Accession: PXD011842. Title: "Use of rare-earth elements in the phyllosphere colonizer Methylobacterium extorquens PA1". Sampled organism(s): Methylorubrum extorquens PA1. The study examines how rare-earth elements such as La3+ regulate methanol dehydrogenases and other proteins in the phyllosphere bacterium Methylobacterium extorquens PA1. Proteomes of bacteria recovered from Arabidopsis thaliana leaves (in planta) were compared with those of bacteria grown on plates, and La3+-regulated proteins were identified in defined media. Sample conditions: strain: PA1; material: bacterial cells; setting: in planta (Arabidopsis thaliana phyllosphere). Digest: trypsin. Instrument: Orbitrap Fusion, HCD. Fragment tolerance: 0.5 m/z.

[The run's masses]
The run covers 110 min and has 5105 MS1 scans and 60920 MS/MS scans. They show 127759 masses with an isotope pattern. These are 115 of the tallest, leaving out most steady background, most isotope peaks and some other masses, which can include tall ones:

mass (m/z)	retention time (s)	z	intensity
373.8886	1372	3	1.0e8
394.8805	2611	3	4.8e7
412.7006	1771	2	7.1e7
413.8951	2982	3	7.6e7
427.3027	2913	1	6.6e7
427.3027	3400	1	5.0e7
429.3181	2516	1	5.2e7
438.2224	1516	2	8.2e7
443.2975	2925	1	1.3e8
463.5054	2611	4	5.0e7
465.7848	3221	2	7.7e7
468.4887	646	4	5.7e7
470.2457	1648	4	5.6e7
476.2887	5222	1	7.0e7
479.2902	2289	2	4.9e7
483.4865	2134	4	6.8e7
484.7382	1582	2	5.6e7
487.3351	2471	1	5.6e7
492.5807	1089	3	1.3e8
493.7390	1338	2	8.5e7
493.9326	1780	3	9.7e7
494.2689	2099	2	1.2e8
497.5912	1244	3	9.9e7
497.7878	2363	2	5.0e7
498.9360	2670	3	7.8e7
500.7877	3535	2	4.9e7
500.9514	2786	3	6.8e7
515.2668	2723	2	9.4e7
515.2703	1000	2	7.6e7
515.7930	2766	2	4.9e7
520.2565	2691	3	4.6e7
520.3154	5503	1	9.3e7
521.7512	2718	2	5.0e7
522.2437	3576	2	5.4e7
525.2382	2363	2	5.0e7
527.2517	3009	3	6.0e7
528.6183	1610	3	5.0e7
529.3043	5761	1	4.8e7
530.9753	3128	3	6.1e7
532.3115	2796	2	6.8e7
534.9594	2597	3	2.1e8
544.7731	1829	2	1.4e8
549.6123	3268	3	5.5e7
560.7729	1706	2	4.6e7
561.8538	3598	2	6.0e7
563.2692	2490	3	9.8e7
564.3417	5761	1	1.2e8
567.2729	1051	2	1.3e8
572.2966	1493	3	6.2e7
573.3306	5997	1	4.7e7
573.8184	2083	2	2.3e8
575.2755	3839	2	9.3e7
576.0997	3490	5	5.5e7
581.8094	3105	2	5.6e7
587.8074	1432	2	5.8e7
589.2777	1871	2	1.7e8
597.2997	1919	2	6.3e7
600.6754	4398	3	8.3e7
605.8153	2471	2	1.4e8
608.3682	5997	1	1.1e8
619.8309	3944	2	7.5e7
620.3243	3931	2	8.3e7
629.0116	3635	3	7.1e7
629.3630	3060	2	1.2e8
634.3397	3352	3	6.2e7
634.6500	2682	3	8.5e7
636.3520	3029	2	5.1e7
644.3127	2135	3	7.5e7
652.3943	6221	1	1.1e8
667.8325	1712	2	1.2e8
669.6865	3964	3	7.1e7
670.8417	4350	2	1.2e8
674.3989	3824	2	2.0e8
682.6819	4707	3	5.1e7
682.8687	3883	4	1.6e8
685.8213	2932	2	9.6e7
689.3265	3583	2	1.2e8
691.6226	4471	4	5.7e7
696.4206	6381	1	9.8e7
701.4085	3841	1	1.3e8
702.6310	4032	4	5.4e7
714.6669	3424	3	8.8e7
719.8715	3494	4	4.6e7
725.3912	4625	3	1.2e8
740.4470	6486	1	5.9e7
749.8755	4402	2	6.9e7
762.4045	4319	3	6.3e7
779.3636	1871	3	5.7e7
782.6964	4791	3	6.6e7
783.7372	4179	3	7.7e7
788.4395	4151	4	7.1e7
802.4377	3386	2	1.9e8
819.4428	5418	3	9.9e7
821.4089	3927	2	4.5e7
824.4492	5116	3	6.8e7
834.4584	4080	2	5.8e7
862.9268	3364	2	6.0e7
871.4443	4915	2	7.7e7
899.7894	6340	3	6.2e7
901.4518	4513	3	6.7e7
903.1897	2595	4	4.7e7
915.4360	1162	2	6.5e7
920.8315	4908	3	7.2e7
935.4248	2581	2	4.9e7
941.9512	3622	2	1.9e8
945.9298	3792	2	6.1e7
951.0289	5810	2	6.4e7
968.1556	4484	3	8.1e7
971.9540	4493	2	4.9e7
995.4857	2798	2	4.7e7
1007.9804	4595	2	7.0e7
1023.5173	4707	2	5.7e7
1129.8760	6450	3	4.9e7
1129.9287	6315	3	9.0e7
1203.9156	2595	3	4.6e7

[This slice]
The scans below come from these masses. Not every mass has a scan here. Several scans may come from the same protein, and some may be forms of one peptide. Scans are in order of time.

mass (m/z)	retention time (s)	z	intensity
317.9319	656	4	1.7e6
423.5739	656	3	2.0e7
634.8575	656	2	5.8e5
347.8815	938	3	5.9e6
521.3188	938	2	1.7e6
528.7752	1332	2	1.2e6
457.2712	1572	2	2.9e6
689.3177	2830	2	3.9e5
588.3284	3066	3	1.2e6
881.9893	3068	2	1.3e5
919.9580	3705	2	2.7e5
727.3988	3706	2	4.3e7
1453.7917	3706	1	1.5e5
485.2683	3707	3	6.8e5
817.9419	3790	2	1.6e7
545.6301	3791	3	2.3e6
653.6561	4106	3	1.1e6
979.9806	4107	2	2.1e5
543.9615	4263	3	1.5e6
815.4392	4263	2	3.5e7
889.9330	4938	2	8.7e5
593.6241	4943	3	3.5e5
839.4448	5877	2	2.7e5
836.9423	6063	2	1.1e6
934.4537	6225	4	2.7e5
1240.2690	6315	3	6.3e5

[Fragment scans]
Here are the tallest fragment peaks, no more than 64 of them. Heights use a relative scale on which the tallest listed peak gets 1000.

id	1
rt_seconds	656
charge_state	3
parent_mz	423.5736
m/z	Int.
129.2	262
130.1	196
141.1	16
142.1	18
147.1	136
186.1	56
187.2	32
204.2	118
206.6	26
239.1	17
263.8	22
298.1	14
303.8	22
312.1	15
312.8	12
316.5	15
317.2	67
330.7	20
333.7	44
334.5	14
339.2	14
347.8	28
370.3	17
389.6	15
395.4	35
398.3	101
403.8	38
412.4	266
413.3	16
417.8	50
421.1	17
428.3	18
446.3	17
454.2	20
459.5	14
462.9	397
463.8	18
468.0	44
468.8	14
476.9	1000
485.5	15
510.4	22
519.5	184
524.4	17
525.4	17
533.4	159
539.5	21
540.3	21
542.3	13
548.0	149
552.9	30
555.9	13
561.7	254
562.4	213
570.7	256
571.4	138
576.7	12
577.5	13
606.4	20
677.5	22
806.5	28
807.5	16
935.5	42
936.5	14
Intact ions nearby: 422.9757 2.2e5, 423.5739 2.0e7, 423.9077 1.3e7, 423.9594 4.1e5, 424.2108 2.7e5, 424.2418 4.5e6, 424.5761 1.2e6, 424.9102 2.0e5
Top candidate: VRRPNAEELGK (confidence 99%)
Source protein: NAD(P) transhydrogenase subunit alpha part 1 (KEC54_15500, A0AAX3WBF7, Methylorubrum extorquens)
Ions assigned: 147.1 y1 | 186.1 y2-18 | 204.2 y2 | 206.6 b3^2 | 317.2 y3 | 347.8 b6^2 | 395.4 b3-17 | 412.4 b3 or b7^2 | 417.8 p-18^3 | 476.9 b8^2 | 533.4 b9^2 | 552.9 b10-18^2 | 561.7 b10^2 | 606.4 b5-17 | 677.5 b6-17 | 806.5 b7-17 | 807.5 b7-17 M+1 | 935.5 b8-17 | 936.5 b8-17 M+1

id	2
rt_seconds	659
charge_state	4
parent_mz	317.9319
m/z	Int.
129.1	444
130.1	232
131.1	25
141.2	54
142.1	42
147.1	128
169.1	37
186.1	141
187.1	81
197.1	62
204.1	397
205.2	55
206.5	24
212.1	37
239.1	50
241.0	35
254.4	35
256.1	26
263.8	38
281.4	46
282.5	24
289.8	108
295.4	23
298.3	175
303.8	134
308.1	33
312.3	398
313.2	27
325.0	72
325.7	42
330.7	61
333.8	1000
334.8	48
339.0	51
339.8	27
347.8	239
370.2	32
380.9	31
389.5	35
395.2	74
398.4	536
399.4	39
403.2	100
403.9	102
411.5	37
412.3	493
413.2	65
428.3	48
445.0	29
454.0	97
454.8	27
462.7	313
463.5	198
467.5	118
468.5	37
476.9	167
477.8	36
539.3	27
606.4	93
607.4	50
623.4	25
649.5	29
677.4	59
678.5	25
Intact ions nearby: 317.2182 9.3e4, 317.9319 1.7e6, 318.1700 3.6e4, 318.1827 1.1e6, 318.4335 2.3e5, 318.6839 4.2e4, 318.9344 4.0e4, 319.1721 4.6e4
The same neutral mass as scan 1, in a different charge state and at about the same time. The peaks in common include scan 1's b6^2, b8^2, y1 and y2.
Top candidate: VRRPNAEELGK (confidence 99%)
Source protein: NAD(P) transhydrogenase subunit alpha part 1 (KEC54_15500, A0AAX3WBF7, Methylorubrum extorquens)
Ions assigned: 147.1 y1 | 186.1 y2-18 | 204.1 y2 | 256.1 b2 | 312.3 b5^2 | 347.8 b6^2 | 403.2 b7-18^2 | 412.3 b3 or b7^2 | 476.9 b8^2 | 623.4 b5

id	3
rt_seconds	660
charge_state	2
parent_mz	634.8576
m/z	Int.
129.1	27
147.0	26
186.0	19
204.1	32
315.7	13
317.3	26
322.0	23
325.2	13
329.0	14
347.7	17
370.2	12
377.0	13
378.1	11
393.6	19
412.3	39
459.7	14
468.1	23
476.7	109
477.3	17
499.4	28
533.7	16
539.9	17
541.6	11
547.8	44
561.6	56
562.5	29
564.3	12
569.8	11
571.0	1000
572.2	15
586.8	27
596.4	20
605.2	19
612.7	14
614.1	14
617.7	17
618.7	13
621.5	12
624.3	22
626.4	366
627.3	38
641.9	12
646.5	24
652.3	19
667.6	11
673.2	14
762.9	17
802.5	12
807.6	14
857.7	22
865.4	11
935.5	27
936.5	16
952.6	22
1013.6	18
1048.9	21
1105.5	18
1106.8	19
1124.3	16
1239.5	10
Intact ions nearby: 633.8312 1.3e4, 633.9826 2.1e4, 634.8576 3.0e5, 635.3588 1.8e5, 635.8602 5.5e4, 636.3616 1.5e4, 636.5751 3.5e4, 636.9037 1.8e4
The same neutral mass as scan 1, in a different charge state and at about the same time. Recurring here: scan 1's b8^2, y1, y2 and y3.
Top candidate: VRRPNAEELGK (confidence 99%)
Source protein: NAD(P) transhydrogenase subunit alpha part 1 (KEC54_15500, A0AAX3WBF7, Methylorubrum extorquens)
Ions assigned: 129.1 y1-18 | 147.0 y1 | 204.1 y2 | 317.3 y3 | 412.3 b3 | 476.7 b8^2 | 646.5 y6 | 857.7 y8 | 935.5 b8-17 | 936.5 b8-17 M+1 | 952.6 b8

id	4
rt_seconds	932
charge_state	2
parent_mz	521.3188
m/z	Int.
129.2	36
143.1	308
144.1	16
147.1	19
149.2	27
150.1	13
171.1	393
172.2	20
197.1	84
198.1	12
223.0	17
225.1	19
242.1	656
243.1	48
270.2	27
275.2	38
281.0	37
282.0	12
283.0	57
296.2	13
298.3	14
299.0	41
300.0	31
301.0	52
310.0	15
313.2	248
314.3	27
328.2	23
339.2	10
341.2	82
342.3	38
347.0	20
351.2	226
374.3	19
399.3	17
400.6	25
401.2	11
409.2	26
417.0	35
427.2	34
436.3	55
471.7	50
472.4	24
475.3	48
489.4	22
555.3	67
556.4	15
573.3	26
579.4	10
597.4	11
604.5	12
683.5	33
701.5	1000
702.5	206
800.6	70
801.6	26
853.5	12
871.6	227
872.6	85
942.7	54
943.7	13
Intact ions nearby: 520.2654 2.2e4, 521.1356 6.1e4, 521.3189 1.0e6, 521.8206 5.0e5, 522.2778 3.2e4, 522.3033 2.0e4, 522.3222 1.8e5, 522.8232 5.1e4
Top candidate: VAAVPETVKK (confidence 99%)
Source protein: NAD(P) transhydrogenase subunit alpha part 1 (KEC54_15500, A0AAX3WBF7, Methylorubrum extorquens)
Ions assigned: 143.1 a2 | 171.1 b2 | 242.1 b3 | 275.2 y2 | 313.2 a4 | 341.2 b4 | 351.2 y6^2 | 436.3 y8^2 | 475.3 y4 | 683.5 y6-18 | 701.5 y6 | 702.5 y6 M+1 | 800.6 y7 | 801.6 y7 M+1 | 871.6 y8 | 872.6 y8 M+1 | 942.7 y9 | 943.7 y9 M+1

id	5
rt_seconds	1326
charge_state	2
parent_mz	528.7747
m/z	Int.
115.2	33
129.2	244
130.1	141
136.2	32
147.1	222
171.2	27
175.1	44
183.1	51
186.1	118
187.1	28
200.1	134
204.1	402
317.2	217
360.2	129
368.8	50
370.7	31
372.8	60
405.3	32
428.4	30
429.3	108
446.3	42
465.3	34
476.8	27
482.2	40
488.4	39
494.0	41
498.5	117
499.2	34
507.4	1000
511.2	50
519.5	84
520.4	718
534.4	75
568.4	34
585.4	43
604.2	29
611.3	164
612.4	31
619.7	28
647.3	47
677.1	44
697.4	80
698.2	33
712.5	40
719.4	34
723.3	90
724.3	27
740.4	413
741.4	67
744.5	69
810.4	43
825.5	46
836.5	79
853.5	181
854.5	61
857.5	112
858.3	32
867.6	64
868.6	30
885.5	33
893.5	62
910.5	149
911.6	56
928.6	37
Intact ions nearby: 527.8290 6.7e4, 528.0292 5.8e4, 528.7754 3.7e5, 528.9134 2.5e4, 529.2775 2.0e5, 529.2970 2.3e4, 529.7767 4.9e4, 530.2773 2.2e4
Against scan 1, the neutral mass is about 212.16 Da lighter. Recurring here: scan 1's y1, y2 and y3.
Top candidate: (carb)-RPNAEELGK (confidence 85%)
Source protein: NAD(P) transhydrogenase subunit alpha part 1 (KEC54_15500, A0AAX3WBF7, Methylorubrum extorquens)
Ions assigned: 129.2 y1-18 | 147.1 y1 | 186.1 y2-18 | 200.1 b1 | 204.1 y2 | 317.2 y3 | 428.4 y4-18 | 429.3 y4-17 or y8^2 | 446.3 y4 | 465.3 b4-17 | 482.2 b4 | 611.3 b5 | 612.4 b5 M+1 | 723.3 b6-17 | 724.3 b6-17 M+1 | 740.4 b6 | 741.4 b6 M+1 | 825.5 a7 | 836.5 b7-17 | 853.5 b7 | 854.5 b7 M+1 | 857.5 y8 | 858.3 y8 M+1 | 893.5 b8-17 | 910.5 b8 | 911.6 b8 M+1

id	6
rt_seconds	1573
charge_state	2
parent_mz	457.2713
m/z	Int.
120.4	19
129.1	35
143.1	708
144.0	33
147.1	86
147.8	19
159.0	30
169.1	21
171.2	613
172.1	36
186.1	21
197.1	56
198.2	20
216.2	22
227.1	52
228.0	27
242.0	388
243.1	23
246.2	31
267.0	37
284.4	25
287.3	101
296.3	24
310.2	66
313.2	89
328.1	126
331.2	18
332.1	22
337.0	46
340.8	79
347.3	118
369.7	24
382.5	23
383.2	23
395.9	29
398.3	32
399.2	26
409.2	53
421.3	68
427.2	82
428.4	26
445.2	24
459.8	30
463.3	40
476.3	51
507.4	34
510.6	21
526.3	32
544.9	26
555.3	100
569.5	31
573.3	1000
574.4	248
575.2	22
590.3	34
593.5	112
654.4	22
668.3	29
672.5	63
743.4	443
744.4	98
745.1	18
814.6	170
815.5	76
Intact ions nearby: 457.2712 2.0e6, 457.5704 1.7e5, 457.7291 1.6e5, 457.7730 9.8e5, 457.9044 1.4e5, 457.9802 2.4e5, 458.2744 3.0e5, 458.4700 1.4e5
Against scan 4, the neutral mass is about 128.10 Da lighter. Recurring here: scan 4's b2 and b3. Moved by the same mass, divided by the ion's charge: that scan's y2 to 147.1 (y1 here), y4 to 347.3 (y3 here), y6 to 573.3 (y5 here), y6^2 to 287.3 (y5^2 here), y7 to 672.5 (y6 here).
Top candidate: VAAVPETVK (confidence 99%)
Source protein: NAD(P) transhydrogenase subunit alpha part 1 (KEC54_15500, A0AAX3WBF7, Methylorubrum extorquens)
Ions assigned: 129.1 y1-18 | 143.1 a2 | 147.1 y1 | 171.2 b2 | 242.0 b3 | 246.2 y2 | 287.3 y5^2 | 313.2 a4 | 347.3 y3 | 476.3 y4 | 555.3 y5-18 | 573.3 y5 | 574.4 y5 M+1 | 654.4 y6-18 | 668.3 b7 | 672.5 y6 | 743.4 y7 | 744.4 y7 M+1 | 814.6 y8 | 815.5 y8 M+1

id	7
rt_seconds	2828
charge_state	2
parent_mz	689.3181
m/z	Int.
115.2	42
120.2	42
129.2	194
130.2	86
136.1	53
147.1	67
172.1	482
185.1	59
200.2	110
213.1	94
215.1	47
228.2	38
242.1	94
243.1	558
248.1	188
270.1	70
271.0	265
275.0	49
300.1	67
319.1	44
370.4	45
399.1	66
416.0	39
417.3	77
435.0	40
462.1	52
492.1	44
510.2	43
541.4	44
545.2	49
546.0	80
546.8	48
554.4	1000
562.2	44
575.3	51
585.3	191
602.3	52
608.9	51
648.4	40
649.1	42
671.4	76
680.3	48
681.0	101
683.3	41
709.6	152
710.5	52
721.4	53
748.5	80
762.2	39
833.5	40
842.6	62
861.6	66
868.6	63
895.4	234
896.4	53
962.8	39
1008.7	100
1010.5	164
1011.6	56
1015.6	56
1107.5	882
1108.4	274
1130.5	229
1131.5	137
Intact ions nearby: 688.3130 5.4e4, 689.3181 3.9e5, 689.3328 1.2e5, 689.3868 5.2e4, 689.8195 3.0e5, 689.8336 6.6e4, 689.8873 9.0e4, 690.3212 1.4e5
Top candidate: (carb)-AGVPDGEYEAAGAK (confidence 85%)
Source protein: NAD(P) transhydrogenase subunit alpha part 1 (KEC54_15500, A0AAX3WBF7, Methylorubrum extorquens)
Ions assigned: 115.2 b1 | 129.2 y1-18 | 136.1 immonium Y | 147.1 y1 | 172.1 b2 | 200.2 y2-18 | 243.1 a3 | 271.0 b3 | 417.3 y5 | 554.4 y11^2 | 709.6 y7 | 710.5 y7 M+1 | 895.4 y9 | 896.4 y9 M+1 | 1010.5 y10 | 1011.6 y10 M+1 | 1107.5 y11 | 1108.4 y11 M+1

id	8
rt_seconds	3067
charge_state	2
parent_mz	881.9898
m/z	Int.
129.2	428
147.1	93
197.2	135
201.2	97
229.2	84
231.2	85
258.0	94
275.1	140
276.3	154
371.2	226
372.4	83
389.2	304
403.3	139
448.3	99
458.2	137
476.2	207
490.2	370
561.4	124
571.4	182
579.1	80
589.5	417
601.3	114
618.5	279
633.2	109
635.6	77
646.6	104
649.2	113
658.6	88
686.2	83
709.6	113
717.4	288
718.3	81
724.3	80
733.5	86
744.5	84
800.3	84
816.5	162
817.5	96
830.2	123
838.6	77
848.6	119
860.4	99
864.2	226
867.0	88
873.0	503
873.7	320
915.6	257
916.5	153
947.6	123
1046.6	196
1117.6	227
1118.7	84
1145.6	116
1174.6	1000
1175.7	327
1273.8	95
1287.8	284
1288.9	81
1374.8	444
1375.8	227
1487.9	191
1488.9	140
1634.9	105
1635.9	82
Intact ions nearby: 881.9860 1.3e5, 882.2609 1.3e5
Top candidate: KFISLGSDVVVQSGAGAK (confidence 99%)
Source protein: NAD(P) transhydrogenase subunit alpha part 1 (KEC54_15500, A0AAX3WBF7, Methylorubrum extorquens)
Ions assigned: 129.2 y1-18 | 147.1 y1 | 201.2 y2-17 | 275.1 y3 | 276.3 b2 | 371.2 b3-18 | 389.2 b3 | 403.3 y5 | 448.3 a4 | 458.2 b4-18 or y10^2 | 476.2 b4 | 490.2 y6 | 561.4 a5 | 571.4 b5-18 | 579.1 y13-18^2 | 589.5 b5 | 601.3 y7-17 | 618.5 y7 or a6 | 635.6 y14-18^2 | 646.6 b6 | 709.6 b14^2 | 717.4 y8 | 718.3 y8 M+1 | 733.5 b7 | 744.5 y16^2 | 816.5 y9 | 817.5 y9 M+1 | 848.6 b8 | 873.0 p-18^2 | 915.6 y10 | 916.5 y10 M+1 | 947.6 b9 | 1046.6 b10 | 1117.6 y12 | 1118.7 y12 M+1 | 1145.6 b11 | 1174.6 y13 | 1175.7 y13 M+1 | 1273.8 b12 | 1287.8 y14 | 1288.9 y14 M+1 | 1374.8 y15 | 1375.8 y15 M+1 | 1487.9 y16 | 1488.9 b15 | 1634.9 y17 | 1635.9 y17 M+1

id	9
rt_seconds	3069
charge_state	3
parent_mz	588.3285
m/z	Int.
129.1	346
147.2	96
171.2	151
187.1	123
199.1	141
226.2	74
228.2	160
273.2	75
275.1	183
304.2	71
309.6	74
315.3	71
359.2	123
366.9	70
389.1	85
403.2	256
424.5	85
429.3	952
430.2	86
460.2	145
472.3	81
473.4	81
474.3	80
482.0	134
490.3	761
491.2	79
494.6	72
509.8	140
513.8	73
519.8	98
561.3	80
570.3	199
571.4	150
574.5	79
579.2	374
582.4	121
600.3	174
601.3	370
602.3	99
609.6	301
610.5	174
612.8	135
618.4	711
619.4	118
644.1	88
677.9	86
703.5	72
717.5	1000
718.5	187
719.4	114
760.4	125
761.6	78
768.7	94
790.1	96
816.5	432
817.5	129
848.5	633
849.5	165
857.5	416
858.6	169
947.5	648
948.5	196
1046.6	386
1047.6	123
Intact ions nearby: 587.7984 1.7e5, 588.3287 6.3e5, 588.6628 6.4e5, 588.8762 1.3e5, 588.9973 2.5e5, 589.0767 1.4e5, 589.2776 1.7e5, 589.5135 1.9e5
The same neutral mass as scan 8, at another charge and at about the same time. Recurring here: that scan's b9, b10, y1, y3, y5, y6, y8 and y9.
Top candidate: KFISLGSDVVVQSGAGAK (confidence 99%)
Source protein: NAD(P) transhydrogenase subunit alpha part 1 (KEC54_15500, A0AAX3WBF7, Methylorubrum extorquens)
Ions assigned: 129.1 y1-18 | 147.2 y1 | 275.1 y3 | 309.6 y7^2 | 359.2 y8^2 | 389.1 b3 | 403.2 y5 | 472.3 y6-18 | 490.3 y6 | 491.2 y6 M+1 | 582.4 p-18^3 | 600.3 y7-18 | 601.3 y7-17 | 602.3 y7-17 M+1 | 618.4 y7 | 619.4 y7 M+1 | 717.5 y8 | 718.5 y8 M+1 | 816.5 y9 | 817.5 y9 M+1 | 848.5 b8 | 849.5 b8 M+1 | 947.5 b9 | 948.5 b9 M+1 | 1046.6 b10 | 1047.6 b10 M+1

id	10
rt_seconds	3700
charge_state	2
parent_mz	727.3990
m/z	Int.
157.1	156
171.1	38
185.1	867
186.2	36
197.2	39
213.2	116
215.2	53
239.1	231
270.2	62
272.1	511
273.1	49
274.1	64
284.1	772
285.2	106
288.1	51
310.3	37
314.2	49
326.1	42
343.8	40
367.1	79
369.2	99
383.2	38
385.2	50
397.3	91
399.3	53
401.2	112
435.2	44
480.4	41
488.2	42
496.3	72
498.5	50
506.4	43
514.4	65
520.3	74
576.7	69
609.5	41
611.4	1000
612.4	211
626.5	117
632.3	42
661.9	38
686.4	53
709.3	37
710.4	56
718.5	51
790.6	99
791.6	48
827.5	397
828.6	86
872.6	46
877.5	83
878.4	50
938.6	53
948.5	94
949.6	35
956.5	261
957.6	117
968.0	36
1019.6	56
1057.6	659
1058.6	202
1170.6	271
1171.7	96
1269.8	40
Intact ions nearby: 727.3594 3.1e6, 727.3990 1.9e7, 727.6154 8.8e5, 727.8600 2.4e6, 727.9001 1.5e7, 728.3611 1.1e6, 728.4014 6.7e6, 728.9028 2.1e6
Top candidate: IAVLTETDPIEPR (confidence 99%)
Source protein: NAD(P) transhydrogenase subunit alpha part 1 (KEC54_15500, A0AAX3WBF7, Methylorubrum extorquens)
Ions assigned: 157.1 a2 or y1-18 | 185.1 b2 | 272.1 y2 | 284.1 b3 | 369.2 a4 | 383.2 y3-18 | 397.3 b4 | 401.2 y3 | 480.4 b5-18 | 496.3 y4-18 | 514.4 y4 | 609.5 b6-18 | 611.4 y5 | 612.4 y5 M+1 | 626.5 y11-18^2 | 709.3 y6-17 | 710.4 b7-18 | 718.5 p-18^2 | 827.5 y7 | 828.6 y7 M+1 | 956.5 y8 | 957.6 y8 M+1 | 1057.6 y9 | 1058.6 y9 M+1 | 1170.6 y10 | 1171.7 y10 M+1 | 1269.8 y11

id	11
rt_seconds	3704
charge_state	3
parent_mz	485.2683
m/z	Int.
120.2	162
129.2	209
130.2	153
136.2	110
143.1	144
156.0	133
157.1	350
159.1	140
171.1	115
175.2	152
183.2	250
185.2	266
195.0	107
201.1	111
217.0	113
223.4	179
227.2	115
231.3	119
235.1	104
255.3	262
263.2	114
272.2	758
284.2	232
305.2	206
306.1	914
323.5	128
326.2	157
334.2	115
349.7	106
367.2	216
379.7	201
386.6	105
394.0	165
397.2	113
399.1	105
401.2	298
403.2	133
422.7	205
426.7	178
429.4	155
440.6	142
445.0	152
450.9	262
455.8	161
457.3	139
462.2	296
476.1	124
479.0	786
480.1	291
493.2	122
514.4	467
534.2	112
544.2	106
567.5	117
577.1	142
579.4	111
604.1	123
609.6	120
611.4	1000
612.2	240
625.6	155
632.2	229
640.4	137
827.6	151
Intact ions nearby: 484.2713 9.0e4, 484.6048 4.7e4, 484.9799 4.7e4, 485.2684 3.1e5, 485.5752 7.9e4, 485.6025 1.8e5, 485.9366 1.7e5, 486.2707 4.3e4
Same neutral mass as scan 10, in a different charge state and at about the same time. Shared peaks include scan 10's b2, b3, b4, y2, y3, y4, y5 and y7.
Top candidate: IAVLTETDPIEPR (confidence 99%)
Source protein: NAD(P) transhydrogenase subunit alpha part 1 (KEC54_15500, A0AAX3WBF7, Methylorubrum extorquens)
Ions assigned: 157.1 a2 or y1-18 | 175.2 y1 | 185.2 b2 | 272.2 y2 | 284.2 b3 | 306.1 y5^2 | 397.2 b4 | 401.2 y3 | 479.0 y8^2 | 514.4 y4 | 611.4 y5 | 612.2 y5 M+1 | 640.4 b12^2 | 827.6 y7

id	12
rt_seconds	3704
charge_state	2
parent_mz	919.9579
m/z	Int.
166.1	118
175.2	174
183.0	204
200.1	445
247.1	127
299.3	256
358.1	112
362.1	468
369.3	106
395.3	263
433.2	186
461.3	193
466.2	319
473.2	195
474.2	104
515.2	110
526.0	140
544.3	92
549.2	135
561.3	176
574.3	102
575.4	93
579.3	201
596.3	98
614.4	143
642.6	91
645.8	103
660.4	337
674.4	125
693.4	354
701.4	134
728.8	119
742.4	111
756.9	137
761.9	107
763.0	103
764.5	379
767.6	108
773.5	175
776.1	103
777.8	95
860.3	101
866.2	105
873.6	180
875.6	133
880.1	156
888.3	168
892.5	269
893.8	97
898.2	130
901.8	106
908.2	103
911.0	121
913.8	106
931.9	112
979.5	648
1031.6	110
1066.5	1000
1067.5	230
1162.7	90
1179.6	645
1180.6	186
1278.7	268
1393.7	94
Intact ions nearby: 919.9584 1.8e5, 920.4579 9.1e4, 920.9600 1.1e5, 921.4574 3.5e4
Top candidate: AQVM(ox)DVLSSQANLAGYR (confidence 99%)
Source protein: NAD(P) transhydrogenase subunit alpha part 1 (KEC54_15500, A0AAX3WBF7, Methylorubrum extorquens)
Ions assigned: 175.2 y1 | 200.1 b2 | 299.3 b3 | 395.3 y3 | 466.2 y4 | 544.3 b5-17 | 561.3 b5 | 579.3 y5 | 660.4 b6 | 693.4 y6 | 764.5 y7 | 773.5 b7 | 860.3 b8 | 875.6 y8-17 or y16-18^2 | 892.5 y8 | 911.0 p-18^2 | 979.5 y9 | 1066.5 y10 | 1067.5 y10 M+1 | 1162.7 y11-17 | 1179.6 y11 | 1180.6 y11 M+1 | 1278.7 y12 | 1393.7 y13

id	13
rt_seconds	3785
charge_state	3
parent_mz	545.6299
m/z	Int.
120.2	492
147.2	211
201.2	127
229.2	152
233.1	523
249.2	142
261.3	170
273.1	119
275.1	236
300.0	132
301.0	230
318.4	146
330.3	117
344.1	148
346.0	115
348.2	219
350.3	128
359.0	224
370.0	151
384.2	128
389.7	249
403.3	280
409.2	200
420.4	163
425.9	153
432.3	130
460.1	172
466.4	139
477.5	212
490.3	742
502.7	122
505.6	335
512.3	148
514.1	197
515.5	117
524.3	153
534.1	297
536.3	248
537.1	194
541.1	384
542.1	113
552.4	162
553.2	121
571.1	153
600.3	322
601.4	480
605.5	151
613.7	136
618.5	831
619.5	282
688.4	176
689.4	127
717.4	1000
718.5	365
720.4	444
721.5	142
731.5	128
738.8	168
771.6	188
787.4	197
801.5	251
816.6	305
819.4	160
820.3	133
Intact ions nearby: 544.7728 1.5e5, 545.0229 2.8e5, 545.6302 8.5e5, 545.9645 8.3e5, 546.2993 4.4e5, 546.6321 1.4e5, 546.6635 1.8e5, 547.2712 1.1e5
Against scan 9, this peptide measures about 128.10 Da lighter. Recurring here: scan 9's y1, y3, y5, y6, y7, y8 and y9. Shifted by that mass: scan 9's b3 to 261.3 (b2 here), b8 to 720.4 (b7 here), b9 to 819.4 (b8 here).
Top candidate: FISLGSDVVVQSGAGAK (confidence 99%)
Source protein: NAD(P) transhydrogenase subunit alpha part 1 (KEC54_15500, A0AAX3WBF7, Methylorubrum extorquens)
Ions assigned: 120.2 immonium F | 147.2 y1 | 201.2 y2-17 | 233.1 a2 | 261.3 b2 | 275.1 y3 | 348.2 b3 | 403.3 y5 | 490.3 y6 | 600.3 y7-18 | 601.4 y7-17 | 618.5 y7 | 619.5 y7 M+1 | 717.4 y8 | 718.5 y8 M+1 | 720.4 b7 | 721.5 b7 M+1 | 801.5 b8-18 | 816.6 y9 | 819.4 b8

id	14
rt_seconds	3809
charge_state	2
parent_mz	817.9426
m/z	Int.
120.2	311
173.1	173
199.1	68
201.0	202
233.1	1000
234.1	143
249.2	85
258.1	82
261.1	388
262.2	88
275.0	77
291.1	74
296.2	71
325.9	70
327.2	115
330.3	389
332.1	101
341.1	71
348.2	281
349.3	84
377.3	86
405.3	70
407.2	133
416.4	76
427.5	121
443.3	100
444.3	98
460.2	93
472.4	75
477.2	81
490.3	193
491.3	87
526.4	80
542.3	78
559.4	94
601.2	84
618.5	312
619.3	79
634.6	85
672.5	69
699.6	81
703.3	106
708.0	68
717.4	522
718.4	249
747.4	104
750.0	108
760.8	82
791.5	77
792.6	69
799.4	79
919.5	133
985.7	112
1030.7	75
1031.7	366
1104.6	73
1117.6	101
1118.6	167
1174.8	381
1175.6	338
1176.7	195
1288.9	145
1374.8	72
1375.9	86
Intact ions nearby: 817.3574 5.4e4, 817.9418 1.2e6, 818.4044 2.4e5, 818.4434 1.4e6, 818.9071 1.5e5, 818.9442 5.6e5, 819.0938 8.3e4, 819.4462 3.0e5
Same neutral mass as scan 13, in a different charge state and at about the same time. Recurring here: that scan's b2, b3, y3, y6, y7 and y8.
Top candidate: FISLGSDVVVQSGAGAK (confidence 99%)
Source protein: NAD(P) transhydrogenase subunit alpha part 1 (KEC54_15500, A0AAX3WBF7, Methylorubrum extorquens)
Ions assigned: 233.1 a2 | 258.1 y3-17 | 261.1 b2 | 275.0 y3 | 330.3 b3-18 | 348.2 b3 | 443.3 b4-18 | 472.4 y6-18 | 490.3 y6 | 491.3 y6 M+1 | 559.4 y12^2 | 601.2 y7-17 | 618.5 y7 | 619.3 y7 M+1 | 717.4 y8 | 718.4 y8 M+1 | 791.5 a8 | 799.4 y9-17 | 1030.7 y11 | 1117.6 y12 | 1174.8 y13 | 1175.6 y13 M+1 | 1374.8 y15

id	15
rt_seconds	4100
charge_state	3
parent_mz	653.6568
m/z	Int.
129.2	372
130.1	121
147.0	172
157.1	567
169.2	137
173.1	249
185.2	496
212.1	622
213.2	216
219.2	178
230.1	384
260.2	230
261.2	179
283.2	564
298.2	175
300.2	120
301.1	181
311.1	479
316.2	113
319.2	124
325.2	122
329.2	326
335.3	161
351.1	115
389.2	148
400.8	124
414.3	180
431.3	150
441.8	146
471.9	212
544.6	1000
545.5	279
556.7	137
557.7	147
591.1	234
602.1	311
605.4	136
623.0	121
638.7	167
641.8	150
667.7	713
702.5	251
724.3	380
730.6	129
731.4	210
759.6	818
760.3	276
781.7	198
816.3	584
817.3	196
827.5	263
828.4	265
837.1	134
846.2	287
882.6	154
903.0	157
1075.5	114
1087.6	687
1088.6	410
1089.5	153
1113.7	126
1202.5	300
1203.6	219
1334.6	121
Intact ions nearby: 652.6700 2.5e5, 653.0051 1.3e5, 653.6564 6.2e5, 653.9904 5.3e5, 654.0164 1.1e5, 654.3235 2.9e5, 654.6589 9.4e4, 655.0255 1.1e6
Top candidate: GATVIAIMDPYGHEDELK (confidence 99%)
Source protein: NAD(P) transhydrogenase subunit alpha part 1 (KEC54_15500, A0AAX3WBF7, Methylorubrum extorquens)
Ions assigned: 129.2 b2 or y1-18 | 147.0 y1 | 230.1 b3 | 260.2 y2 | 329.2 b4 | 389.2 y3 | 414.3 a5 or y7^2 | 544.6 y9^2 or y14^3 | 602.1 y10^2 | 667.7 y11^2 | 724.3 y12^2 | 759.6 y13^2 | 816.3 y14^2 | 827.5 y7 | 1087.6 y9 | 1088.6 y9 M+1 | 1202.5 y10 | 1203.6 y10 M+1

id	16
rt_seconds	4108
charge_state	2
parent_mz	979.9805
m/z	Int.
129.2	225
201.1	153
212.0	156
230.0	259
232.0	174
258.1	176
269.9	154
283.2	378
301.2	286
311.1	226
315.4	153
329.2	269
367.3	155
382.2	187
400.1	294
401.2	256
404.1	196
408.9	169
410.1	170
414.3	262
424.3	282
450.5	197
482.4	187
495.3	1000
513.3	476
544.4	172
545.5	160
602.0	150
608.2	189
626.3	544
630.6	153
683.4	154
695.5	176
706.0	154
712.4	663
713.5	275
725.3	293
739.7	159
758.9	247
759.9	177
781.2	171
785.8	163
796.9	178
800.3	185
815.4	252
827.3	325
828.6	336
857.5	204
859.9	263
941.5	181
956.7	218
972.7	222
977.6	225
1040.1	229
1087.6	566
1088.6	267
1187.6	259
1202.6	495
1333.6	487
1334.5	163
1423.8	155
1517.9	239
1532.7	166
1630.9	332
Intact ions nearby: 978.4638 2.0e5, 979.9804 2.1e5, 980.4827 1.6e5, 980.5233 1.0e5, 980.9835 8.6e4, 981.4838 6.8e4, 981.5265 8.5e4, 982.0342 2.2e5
The same neutral mass as scan 15, in a different charge state and at about the same time. Recurring here: scan 15's b3, b4, y7, y9, y10 and y10^2.
Top candidate: GATVIAIMDPYGHEDELK (confidence 99%)
Source protein: NAD(P) transhydrogenase subunit alpha part 1 (KEC54_15500, A0AAX3WBF7, Methylorubrum extorquens)
Ions assigned: 129.2 b2 or y1-18 | 212.0 b3-18 | 230.0 b3 | 301.2 a4 | 311.1 b4-18 | 329.2 b4 | 414.3 a5 | 424.3 b5-18 | 495.3 b6-18 | 513.3 b6 | 544.4 y9^2 | 602.0 y10^2 | 608.2 b7-18 | 626.3 b7 | 827.3 y7 | 1087.6 y9 | 1088.6 y9 M+1 | 1202.6 y10 | 1333.6 y11 | 1334.5 y11 M+1 | 1517.9 y13 | 1630.9 y14

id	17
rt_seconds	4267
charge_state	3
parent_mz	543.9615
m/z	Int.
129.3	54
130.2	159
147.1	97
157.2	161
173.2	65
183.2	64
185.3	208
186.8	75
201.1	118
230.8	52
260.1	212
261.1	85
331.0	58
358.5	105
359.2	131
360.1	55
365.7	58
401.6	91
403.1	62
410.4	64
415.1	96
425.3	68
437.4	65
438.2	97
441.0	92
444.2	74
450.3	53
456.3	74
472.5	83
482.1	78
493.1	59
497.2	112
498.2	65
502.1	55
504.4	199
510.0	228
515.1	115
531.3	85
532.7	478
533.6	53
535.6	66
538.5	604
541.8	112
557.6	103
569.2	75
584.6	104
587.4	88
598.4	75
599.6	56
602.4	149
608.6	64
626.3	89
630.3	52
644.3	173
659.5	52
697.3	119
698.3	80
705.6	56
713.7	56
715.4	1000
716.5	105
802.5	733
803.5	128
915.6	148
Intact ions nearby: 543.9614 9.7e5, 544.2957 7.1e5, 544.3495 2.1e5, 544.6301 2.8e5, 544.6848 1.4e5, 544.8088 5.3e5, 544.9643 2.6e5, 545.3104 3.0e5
Top candidate: IAGSADEALSGADLVLK (confidence 99%)
Source protein: NAD(P) transhydrogenase subunit alpha part 1 (KEC54_15500, A0AAX3WBF7, Methylorubrum extorquens)
Ions assigned: 147.1 y1 | 157.2 a2 | 185.3 b2 | 260.1 y2 | 358.5 b8^2 or y7^2 | 359.2 y3 | 401.6 y8^2 | 415.1 b9^2 | 472.5 y4 | 497.2 b6-18 | 515.1 b6 | 587.4 y5 | 626.3 b7-18 | 644.3 b7 | 697.3 y7-18 or b8-18 | 715.4 y7 | 716.5 y7 M+1 | 802.5 y8 | 803.5 y8 M+1 | 915.6 y9

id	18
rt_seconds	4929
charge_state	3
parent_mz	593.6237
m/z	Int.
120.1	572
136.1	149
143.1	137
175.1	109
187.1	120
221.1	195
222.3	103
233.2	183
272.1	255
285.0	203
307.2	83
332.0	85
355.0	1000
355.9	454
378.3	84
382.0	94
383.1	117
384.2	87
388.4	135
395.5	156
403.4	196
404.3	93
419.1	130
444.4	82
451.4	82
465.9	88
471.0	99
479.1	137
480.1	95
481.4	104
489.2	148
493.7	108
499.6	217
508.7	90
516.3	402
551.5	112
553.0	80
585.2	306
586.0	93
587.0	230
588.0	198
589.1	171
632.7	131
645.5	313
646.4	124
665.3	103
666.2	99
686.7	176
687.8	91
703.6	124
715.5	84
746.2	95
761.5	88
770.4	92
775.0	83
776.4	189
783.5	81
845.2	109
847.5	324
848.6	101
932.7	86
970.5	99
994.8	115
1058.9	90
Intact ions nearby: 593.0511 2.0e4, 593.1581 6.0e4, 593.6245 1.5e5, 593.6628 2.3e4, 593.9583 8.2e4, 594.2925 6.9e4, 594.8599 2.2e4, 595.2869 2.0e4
Top candidate: AAAEAGVNTFAMELMPR (confidence 99%)
Source protein: NAD(P) transhydrogenase subunit alpha part 1 (KEC54_15500, A0AAX3WBF7, Methylorubrum extorquens)
Ions assigned: 120.1 immonium F | 143.1 b2 | 175.1 y1 | 272.1 y2 | 403.4 y3 | 516.3 y4 | 645.5 y5 | 646.4 y5 M+1 | 776.4 y6 | 783.5 y14^2 | 847.5 y7 | 848.6 y7 M+1 | 932.7 b10

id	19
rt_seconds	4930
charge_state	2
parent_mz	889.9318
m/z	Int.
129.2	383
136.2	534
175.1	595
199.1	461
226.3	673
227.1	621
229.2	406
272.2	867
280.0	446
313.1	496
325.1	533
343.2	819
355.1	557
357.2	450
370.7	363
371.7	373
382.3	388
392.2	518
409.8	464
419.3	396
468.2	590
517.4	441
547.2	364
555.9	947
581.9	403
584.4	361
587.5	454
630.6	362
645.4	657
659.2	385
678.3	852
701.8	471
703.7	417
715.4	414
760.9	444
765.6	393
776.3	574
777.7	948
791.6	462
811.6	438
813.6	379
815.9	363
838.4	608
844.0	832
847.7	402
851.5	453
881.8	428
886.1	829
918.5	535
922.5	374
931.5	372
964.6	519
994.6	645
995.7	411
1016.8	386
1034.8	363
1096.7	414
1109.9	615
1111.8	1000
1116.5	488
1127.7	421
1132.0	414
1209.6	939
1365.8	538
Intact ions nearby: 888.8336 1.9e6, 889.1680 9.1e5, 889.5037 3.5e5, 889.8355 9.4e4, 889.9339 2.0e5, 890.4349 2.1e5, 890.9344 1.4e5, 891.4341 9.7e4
The same neutral mass as scan 18, at another charge and at about the same time. Shared peaks include that scan's y1, y2, y5 and y6.
Top candidate: AAAEAGVNTFAMELMPR (confidence 99%)
Source protein: NAD(P) transhydrogenase subunit alpha part 1 (KEC54_15500, A0AAX3WBF7, Methylorubrum extorquens)
Ions assigned: 175.1 y1 | 272.2 y2 | 343.2 b4 | 645.4 y5 | 776.3 y6 | 994.6 y8 | 995.7 y8 M+1 | 1209.6 y10 | 1365.8 y12

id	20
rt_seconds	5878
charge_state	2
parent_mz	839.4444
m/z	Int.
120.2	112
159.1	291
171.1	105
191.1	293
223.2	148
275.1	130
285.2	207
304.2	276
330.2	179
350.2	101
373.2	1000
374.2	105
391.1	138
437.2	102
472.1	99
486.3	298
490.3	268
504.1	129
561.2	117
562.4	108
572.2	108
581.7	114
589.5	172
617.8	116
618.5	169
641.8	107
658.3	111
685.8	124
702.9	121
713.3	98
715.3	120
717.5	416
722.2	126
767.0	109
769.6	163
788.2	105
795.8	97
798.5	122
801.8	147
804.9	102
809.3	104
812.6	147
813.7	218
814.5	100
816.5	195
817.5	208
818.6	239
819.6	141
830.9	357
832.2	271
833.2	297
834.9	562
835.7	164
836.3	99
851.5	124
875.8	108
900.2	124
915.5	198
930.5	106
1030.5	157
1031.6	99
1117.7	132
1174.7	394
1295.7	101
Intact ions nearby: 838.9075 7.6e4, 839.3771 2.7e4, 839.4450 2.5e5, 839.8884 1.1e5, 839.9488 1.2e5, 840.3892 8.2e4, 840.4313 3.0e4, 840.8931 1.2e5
Against scan 14, the neutral mass is about 43.00 Da heavier. Shared peaks include scan 14's y3, y6, y8, y11, y12 and y13. Shifted by that mass: scan 14's b2 to 304.2, b3 to 391.1.
Top candidate: (carb)-FISLGSDVVVQSGAGAK (confidence 90%)
Source protein: NAD(P) transhydrogenase subunit alpha part 1 (KEC54_15500, A0AAX3WBF7, Methylorubrum extorquens)
Ions assigned: 120.2 immonium F | 191.1 b1 | 275.1 y3 | 304.2 b2 | 373.2 b3-18 | 374.2 b3-18 M+1 | 391.1 b3 | 486.3 b4-18 | 490.3 y6 | 561.2 b5 | 717.5 y8 | 816.5 y9 | 830.9 p-18^2 | 915.5 y10 | 1030.5 y11 | 1031.6 y11 M+1 | 1117.7 y12 | 1174.7 y13

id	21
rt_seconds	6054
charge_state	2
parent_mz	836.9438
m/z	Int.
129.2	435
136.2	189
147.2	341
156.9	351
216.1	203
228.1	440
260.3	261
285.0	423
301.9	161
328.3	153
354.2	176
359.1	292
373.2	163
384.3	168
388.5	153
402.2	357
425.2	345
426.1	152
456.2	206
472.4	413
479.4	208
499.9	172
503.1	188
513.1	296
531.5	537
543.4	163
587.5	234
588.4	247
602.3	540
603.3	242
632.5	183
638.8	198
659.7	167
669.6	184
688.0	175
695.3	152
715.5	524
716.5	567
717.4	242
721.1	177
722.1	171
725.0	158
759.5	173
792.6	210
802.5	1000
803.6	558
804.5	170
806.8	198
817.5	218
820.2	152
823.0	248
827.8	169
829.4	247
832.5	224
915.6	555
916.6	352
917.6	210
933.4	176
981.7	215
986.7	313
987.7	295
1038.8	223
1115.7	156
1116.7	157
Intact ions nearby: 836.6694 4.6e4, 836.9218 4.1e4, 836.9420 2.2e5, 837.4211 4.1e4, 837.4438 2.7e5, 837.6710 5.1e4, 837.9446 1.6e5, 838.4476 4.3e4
Against scan 17, this peptide measures about 43.01 Da heavier. The peaks in common include that scan's y1, y2, y3, y4, y5, y7, y8 and y9. Moved by the same mass: scan 17's b2 to 228.1.
Top candidate: (carb)-IAGSADEALSGADLVLK (confidence 85%)
Source protein: NAD(P) transhydrogenase subunit alpha part 1 (KEC54_15500, A0AAX3WBF7, Methylorubrum extorquens)
Ions assigned: 129.2 a1 or y1-18 | 147.2 y1 | 156.9 b1 | 228.1 b2 | 260.3 y2 | 285.0 b3 | 354.2 b4-18 | 359.1 y3 | 402.2 y8^2 | 425.2 b5-18 | 472.4 y4 | 587.5 y5 | 715.5 y7 | 802.5 y8 | 803.6 y8 M+1 | 827.8 p-18^2 | 915.6 y9 | 916.6 y9 M+1 | 986.7 y10 | 1115.7 y11

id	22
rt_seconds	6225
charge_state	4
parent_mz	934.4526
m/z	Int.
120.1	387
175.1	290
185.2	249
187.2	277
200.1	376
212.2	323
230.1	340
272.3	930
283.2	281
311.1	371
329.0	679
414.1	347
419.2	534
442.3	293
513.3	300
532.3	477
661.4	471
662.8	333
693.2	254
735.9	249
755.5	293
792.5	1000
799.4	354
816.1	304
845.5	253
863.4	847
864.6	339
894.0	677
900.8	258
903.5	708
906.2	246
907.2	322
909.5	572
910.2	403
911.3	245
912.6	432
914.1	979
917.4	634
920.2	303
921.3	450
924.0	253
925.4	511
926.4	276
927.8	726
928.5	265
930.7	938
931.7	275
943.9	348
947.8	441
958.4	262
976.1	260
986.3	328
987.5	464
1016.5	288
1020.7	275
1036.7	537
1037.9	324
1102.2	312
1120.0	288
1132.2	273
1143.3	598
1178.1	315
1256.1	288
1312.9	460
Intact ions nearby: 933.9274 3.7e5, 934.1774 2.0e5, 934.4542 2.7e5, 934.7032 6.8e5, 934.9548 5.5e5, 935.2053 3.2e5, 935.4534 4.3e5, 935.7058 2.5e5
Against scan 16, the neutral mass is about 1775.83 Da heavier. The peaks in common include that scan's b3, b4 and b6.
Top candidate: GATVIAIMDPYGHEDELKAAAEAGVNTFAMELM(ox)PR (confidence 99%)
Source protein: NAD(P) transhydrogenase subunit alpha part 1 (KEC54_15500, A0AAX3WBF7, Methylorubrum extorquens)
Ions assigned: 120.1 immonium F | 175.1 y1 | 230.1 b3 | 272.3 y2 | 329.0 b4 | 419.2 y3 | 442.3 b5 | 513.3 b6 | 532.3 y4 | 661.4 y5 | 792.5 y6 | 845.5 y7-18 | 863.4 y7 | 907.2 b17^2 | 909.5 b27^3 | 958.4 b28^3 | 1178.1 b23^2 | 1312.9 b26^2

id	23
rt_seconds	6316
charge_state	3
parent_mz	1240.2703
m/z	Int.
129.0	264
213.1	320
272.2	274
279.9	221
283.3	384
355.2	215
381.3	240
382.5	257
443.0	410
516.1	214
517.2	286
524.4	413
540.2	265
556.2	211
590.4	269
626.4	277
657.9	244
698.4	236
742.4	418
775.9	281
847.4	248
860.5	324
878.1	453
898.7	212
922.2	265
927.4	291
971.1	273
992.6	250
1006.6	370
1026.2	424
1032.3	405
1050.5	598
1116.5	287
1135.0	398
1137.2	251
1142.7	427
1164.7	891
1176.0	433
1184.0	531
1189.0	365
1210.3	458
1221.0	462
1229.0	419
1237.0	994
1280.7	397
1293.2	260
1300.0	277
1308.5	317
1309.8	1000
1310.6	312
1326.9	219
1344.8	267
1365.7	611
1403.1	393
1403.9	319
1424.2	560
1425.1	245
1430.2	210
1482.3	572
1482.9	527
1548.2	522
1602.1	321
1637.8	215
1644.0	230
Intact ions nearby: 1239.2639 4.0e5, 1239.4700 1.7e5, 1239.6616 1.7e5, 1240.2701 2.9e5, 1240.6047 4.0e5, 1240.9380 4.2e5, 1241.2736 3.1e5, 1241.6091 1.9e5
Relative to scan 22, the neutral mass is about 15.99 Da lighter. Shared peaks include scan 22's y2. Moved by the same mass: that scan's y4 to 516.1, y7 to 847.4.
Top candidate: GATVIAIMDPYGHEDELKAAAEAGVNTFAMELMPR (confidence 90%)
Source protein: NAD(P) transhydrogenase subunit alpha part 1 (KEC54_15500, A0AAX3WBF7, Methylorubrum extorquens)
Ions assigned: 129.0 b2 | 272.2 y2 | 516.1 y4 | 626.4 b7 | 847.4 y7 | 971.1 b18^2 | 1006.6 b19^2 | 1308.5 y11 | 1326.9 b13 | 1365.7 y12 | 1424.2 y26^2 | 1602.1 b31^2

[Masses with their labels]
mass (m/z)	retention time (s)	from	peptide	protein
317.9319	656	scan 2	VRRPNAEELGK	NAD(P) transhydrogenase subunit alpha part 1 (A0AAX3WBF7)
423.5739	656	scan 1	VRRPNAEELGK	NAD(P) transhydrogenase subunit alpha part 1 (A0AAX3WBF7)
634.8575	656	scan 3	VRRPNAEELGK	NAD(P) transhydrogenase subunit alpha part 1 (A0AAX3WBF7)
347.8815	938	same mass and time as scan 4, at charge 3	VAAVPETVKK	NAD(P) transhydrogenase subunit alpha part 1 (A0AAX3WBF7)
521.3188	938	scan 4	VAAVPETVKK	NAD(P) transhydrogenase subunit alpha part 1 (A0AAX3WBF7)
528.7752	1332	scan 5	(carb)-RPNAEELGK	NAD(P) transhydrogenase subunit alpha part 1 (A0AAX3WBF7)
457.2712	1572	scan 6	VAAVPETVK	NAD(P) transhydrogenase subunit alpha part 1 (A0AAX3WBF7)
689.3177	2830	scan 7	(carb)-AGVPDGEYEAAGAK	NAD(P) transhydrogenase subunit alpha part 1 (A0AAX3WBF7)
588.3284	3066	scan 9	KFISLGSDVVVQSGAGAK	NAD(P) transhydrogenase subunit alpha part 1 (A0AAX3WBF7)
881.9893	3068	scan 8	KFISLGSDVVVQSGAGAK	NAD(P) transhydrogenase subunit alpha part 1 (A0AAX3WBF7)
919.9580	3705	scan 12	AQVM(ox)DVLSSQANLAGYR	NAD(P) transhydrogenase subunit alpha part 1 (A0AAX3WBF7)
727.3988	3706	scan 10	IAVLTETDPIEPR	NAD(P) transhydrogenase subunit alpha part 1 (A0AAX3WBF7)
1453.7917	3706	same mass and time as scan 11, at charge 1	IAVLTETDPIEPR	NAD(P) transhydrogenase subunit alpha part 1 (A0AAX3WBF7)
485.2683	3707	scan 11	IAVLTETDPIEPR	NAD(P) transhydrogenase subunit alpha part 1 (A0AAX3WBF7)
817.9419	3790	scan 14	FISLGSDVVVQSGAGAK	NAD(P) transhydrogenase subunit alpha part 1 (A0AAX3WBF7)
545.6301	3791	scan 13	FISLGSDVVVQSGAGAK	NAD(P) transhydrogenase subunit alpha part 1 (A0AAX3WBF7)
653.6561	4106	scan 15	GATVIAIMDPYGHEDELK	NAD(P) transhydrogenase subunit alpha part 1 (A0AAX3WBF7)
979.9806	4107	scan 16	GATVIAIMDPYGHEDELK	NAD(P) transhydrogenase subunit alpha part 1 (A0AAX3WBF7)
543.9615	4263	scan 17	IAGSADEALSGADLVLK	NAD(P) transhydrogenase subunit alpha part 1 (A0AAX3WBF7)
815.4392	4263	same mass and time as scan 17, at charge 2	IAGSADEALSGADLVLK	NAD(P) transhydrogenase subunit alpha part 1 (A0AAX3WBF7)
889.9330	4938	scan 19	AAAEAGVNTFAMELMPR	NAD(P) transhydrogenase subunit alpha part 1 (A0AAX3WBF7)
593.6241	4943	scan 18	AAAEAGVNTFAMELMPR	NAD(P) transhydrogenase subunit alpha part 1 (A0AAX3WBF7)
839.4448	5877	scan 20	(carb)-FISLGSDVVVQSGAGAK	NAD(P) transhydrogenase subunit alpha part 1 (A0AAX3WBF7)
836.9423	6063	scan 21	(carb)-IAGSADEALSGADLVLK	NAD(P) transhydrogenase subunit alpha part 1 (A0AAX3WBF7)
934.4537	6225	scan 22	GATVIAIMDPYGHEDELKAAAEAGVNTFAMELM(ox)PR	NAD(P) transhydrogenase subunit alpha part 1 (A0AAX3WBF7)
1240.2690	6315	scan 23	GATVIAIMDPYGHEDELKAAAEAGVNTFAMELMPR	NAD(P) transhydrogenase subunit alpha part 1 (A0AAX3WBF7)

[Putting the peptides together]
- Scans 1, 2, 3, 4, 5, 6, 7, 8, 9, 10, 11, 12, 13, 14, 15, 16, 17, 18, 19, 20, 21, 22 and 23: 13 peptides of NAD(P) transhydrogenase subunit alpha part 1 (KEC54_15500, A0AAX3WBF7, Methylorubrum extorquens). These scans cover residues 3-84, 88-122 and 126-142 of its 379 residues.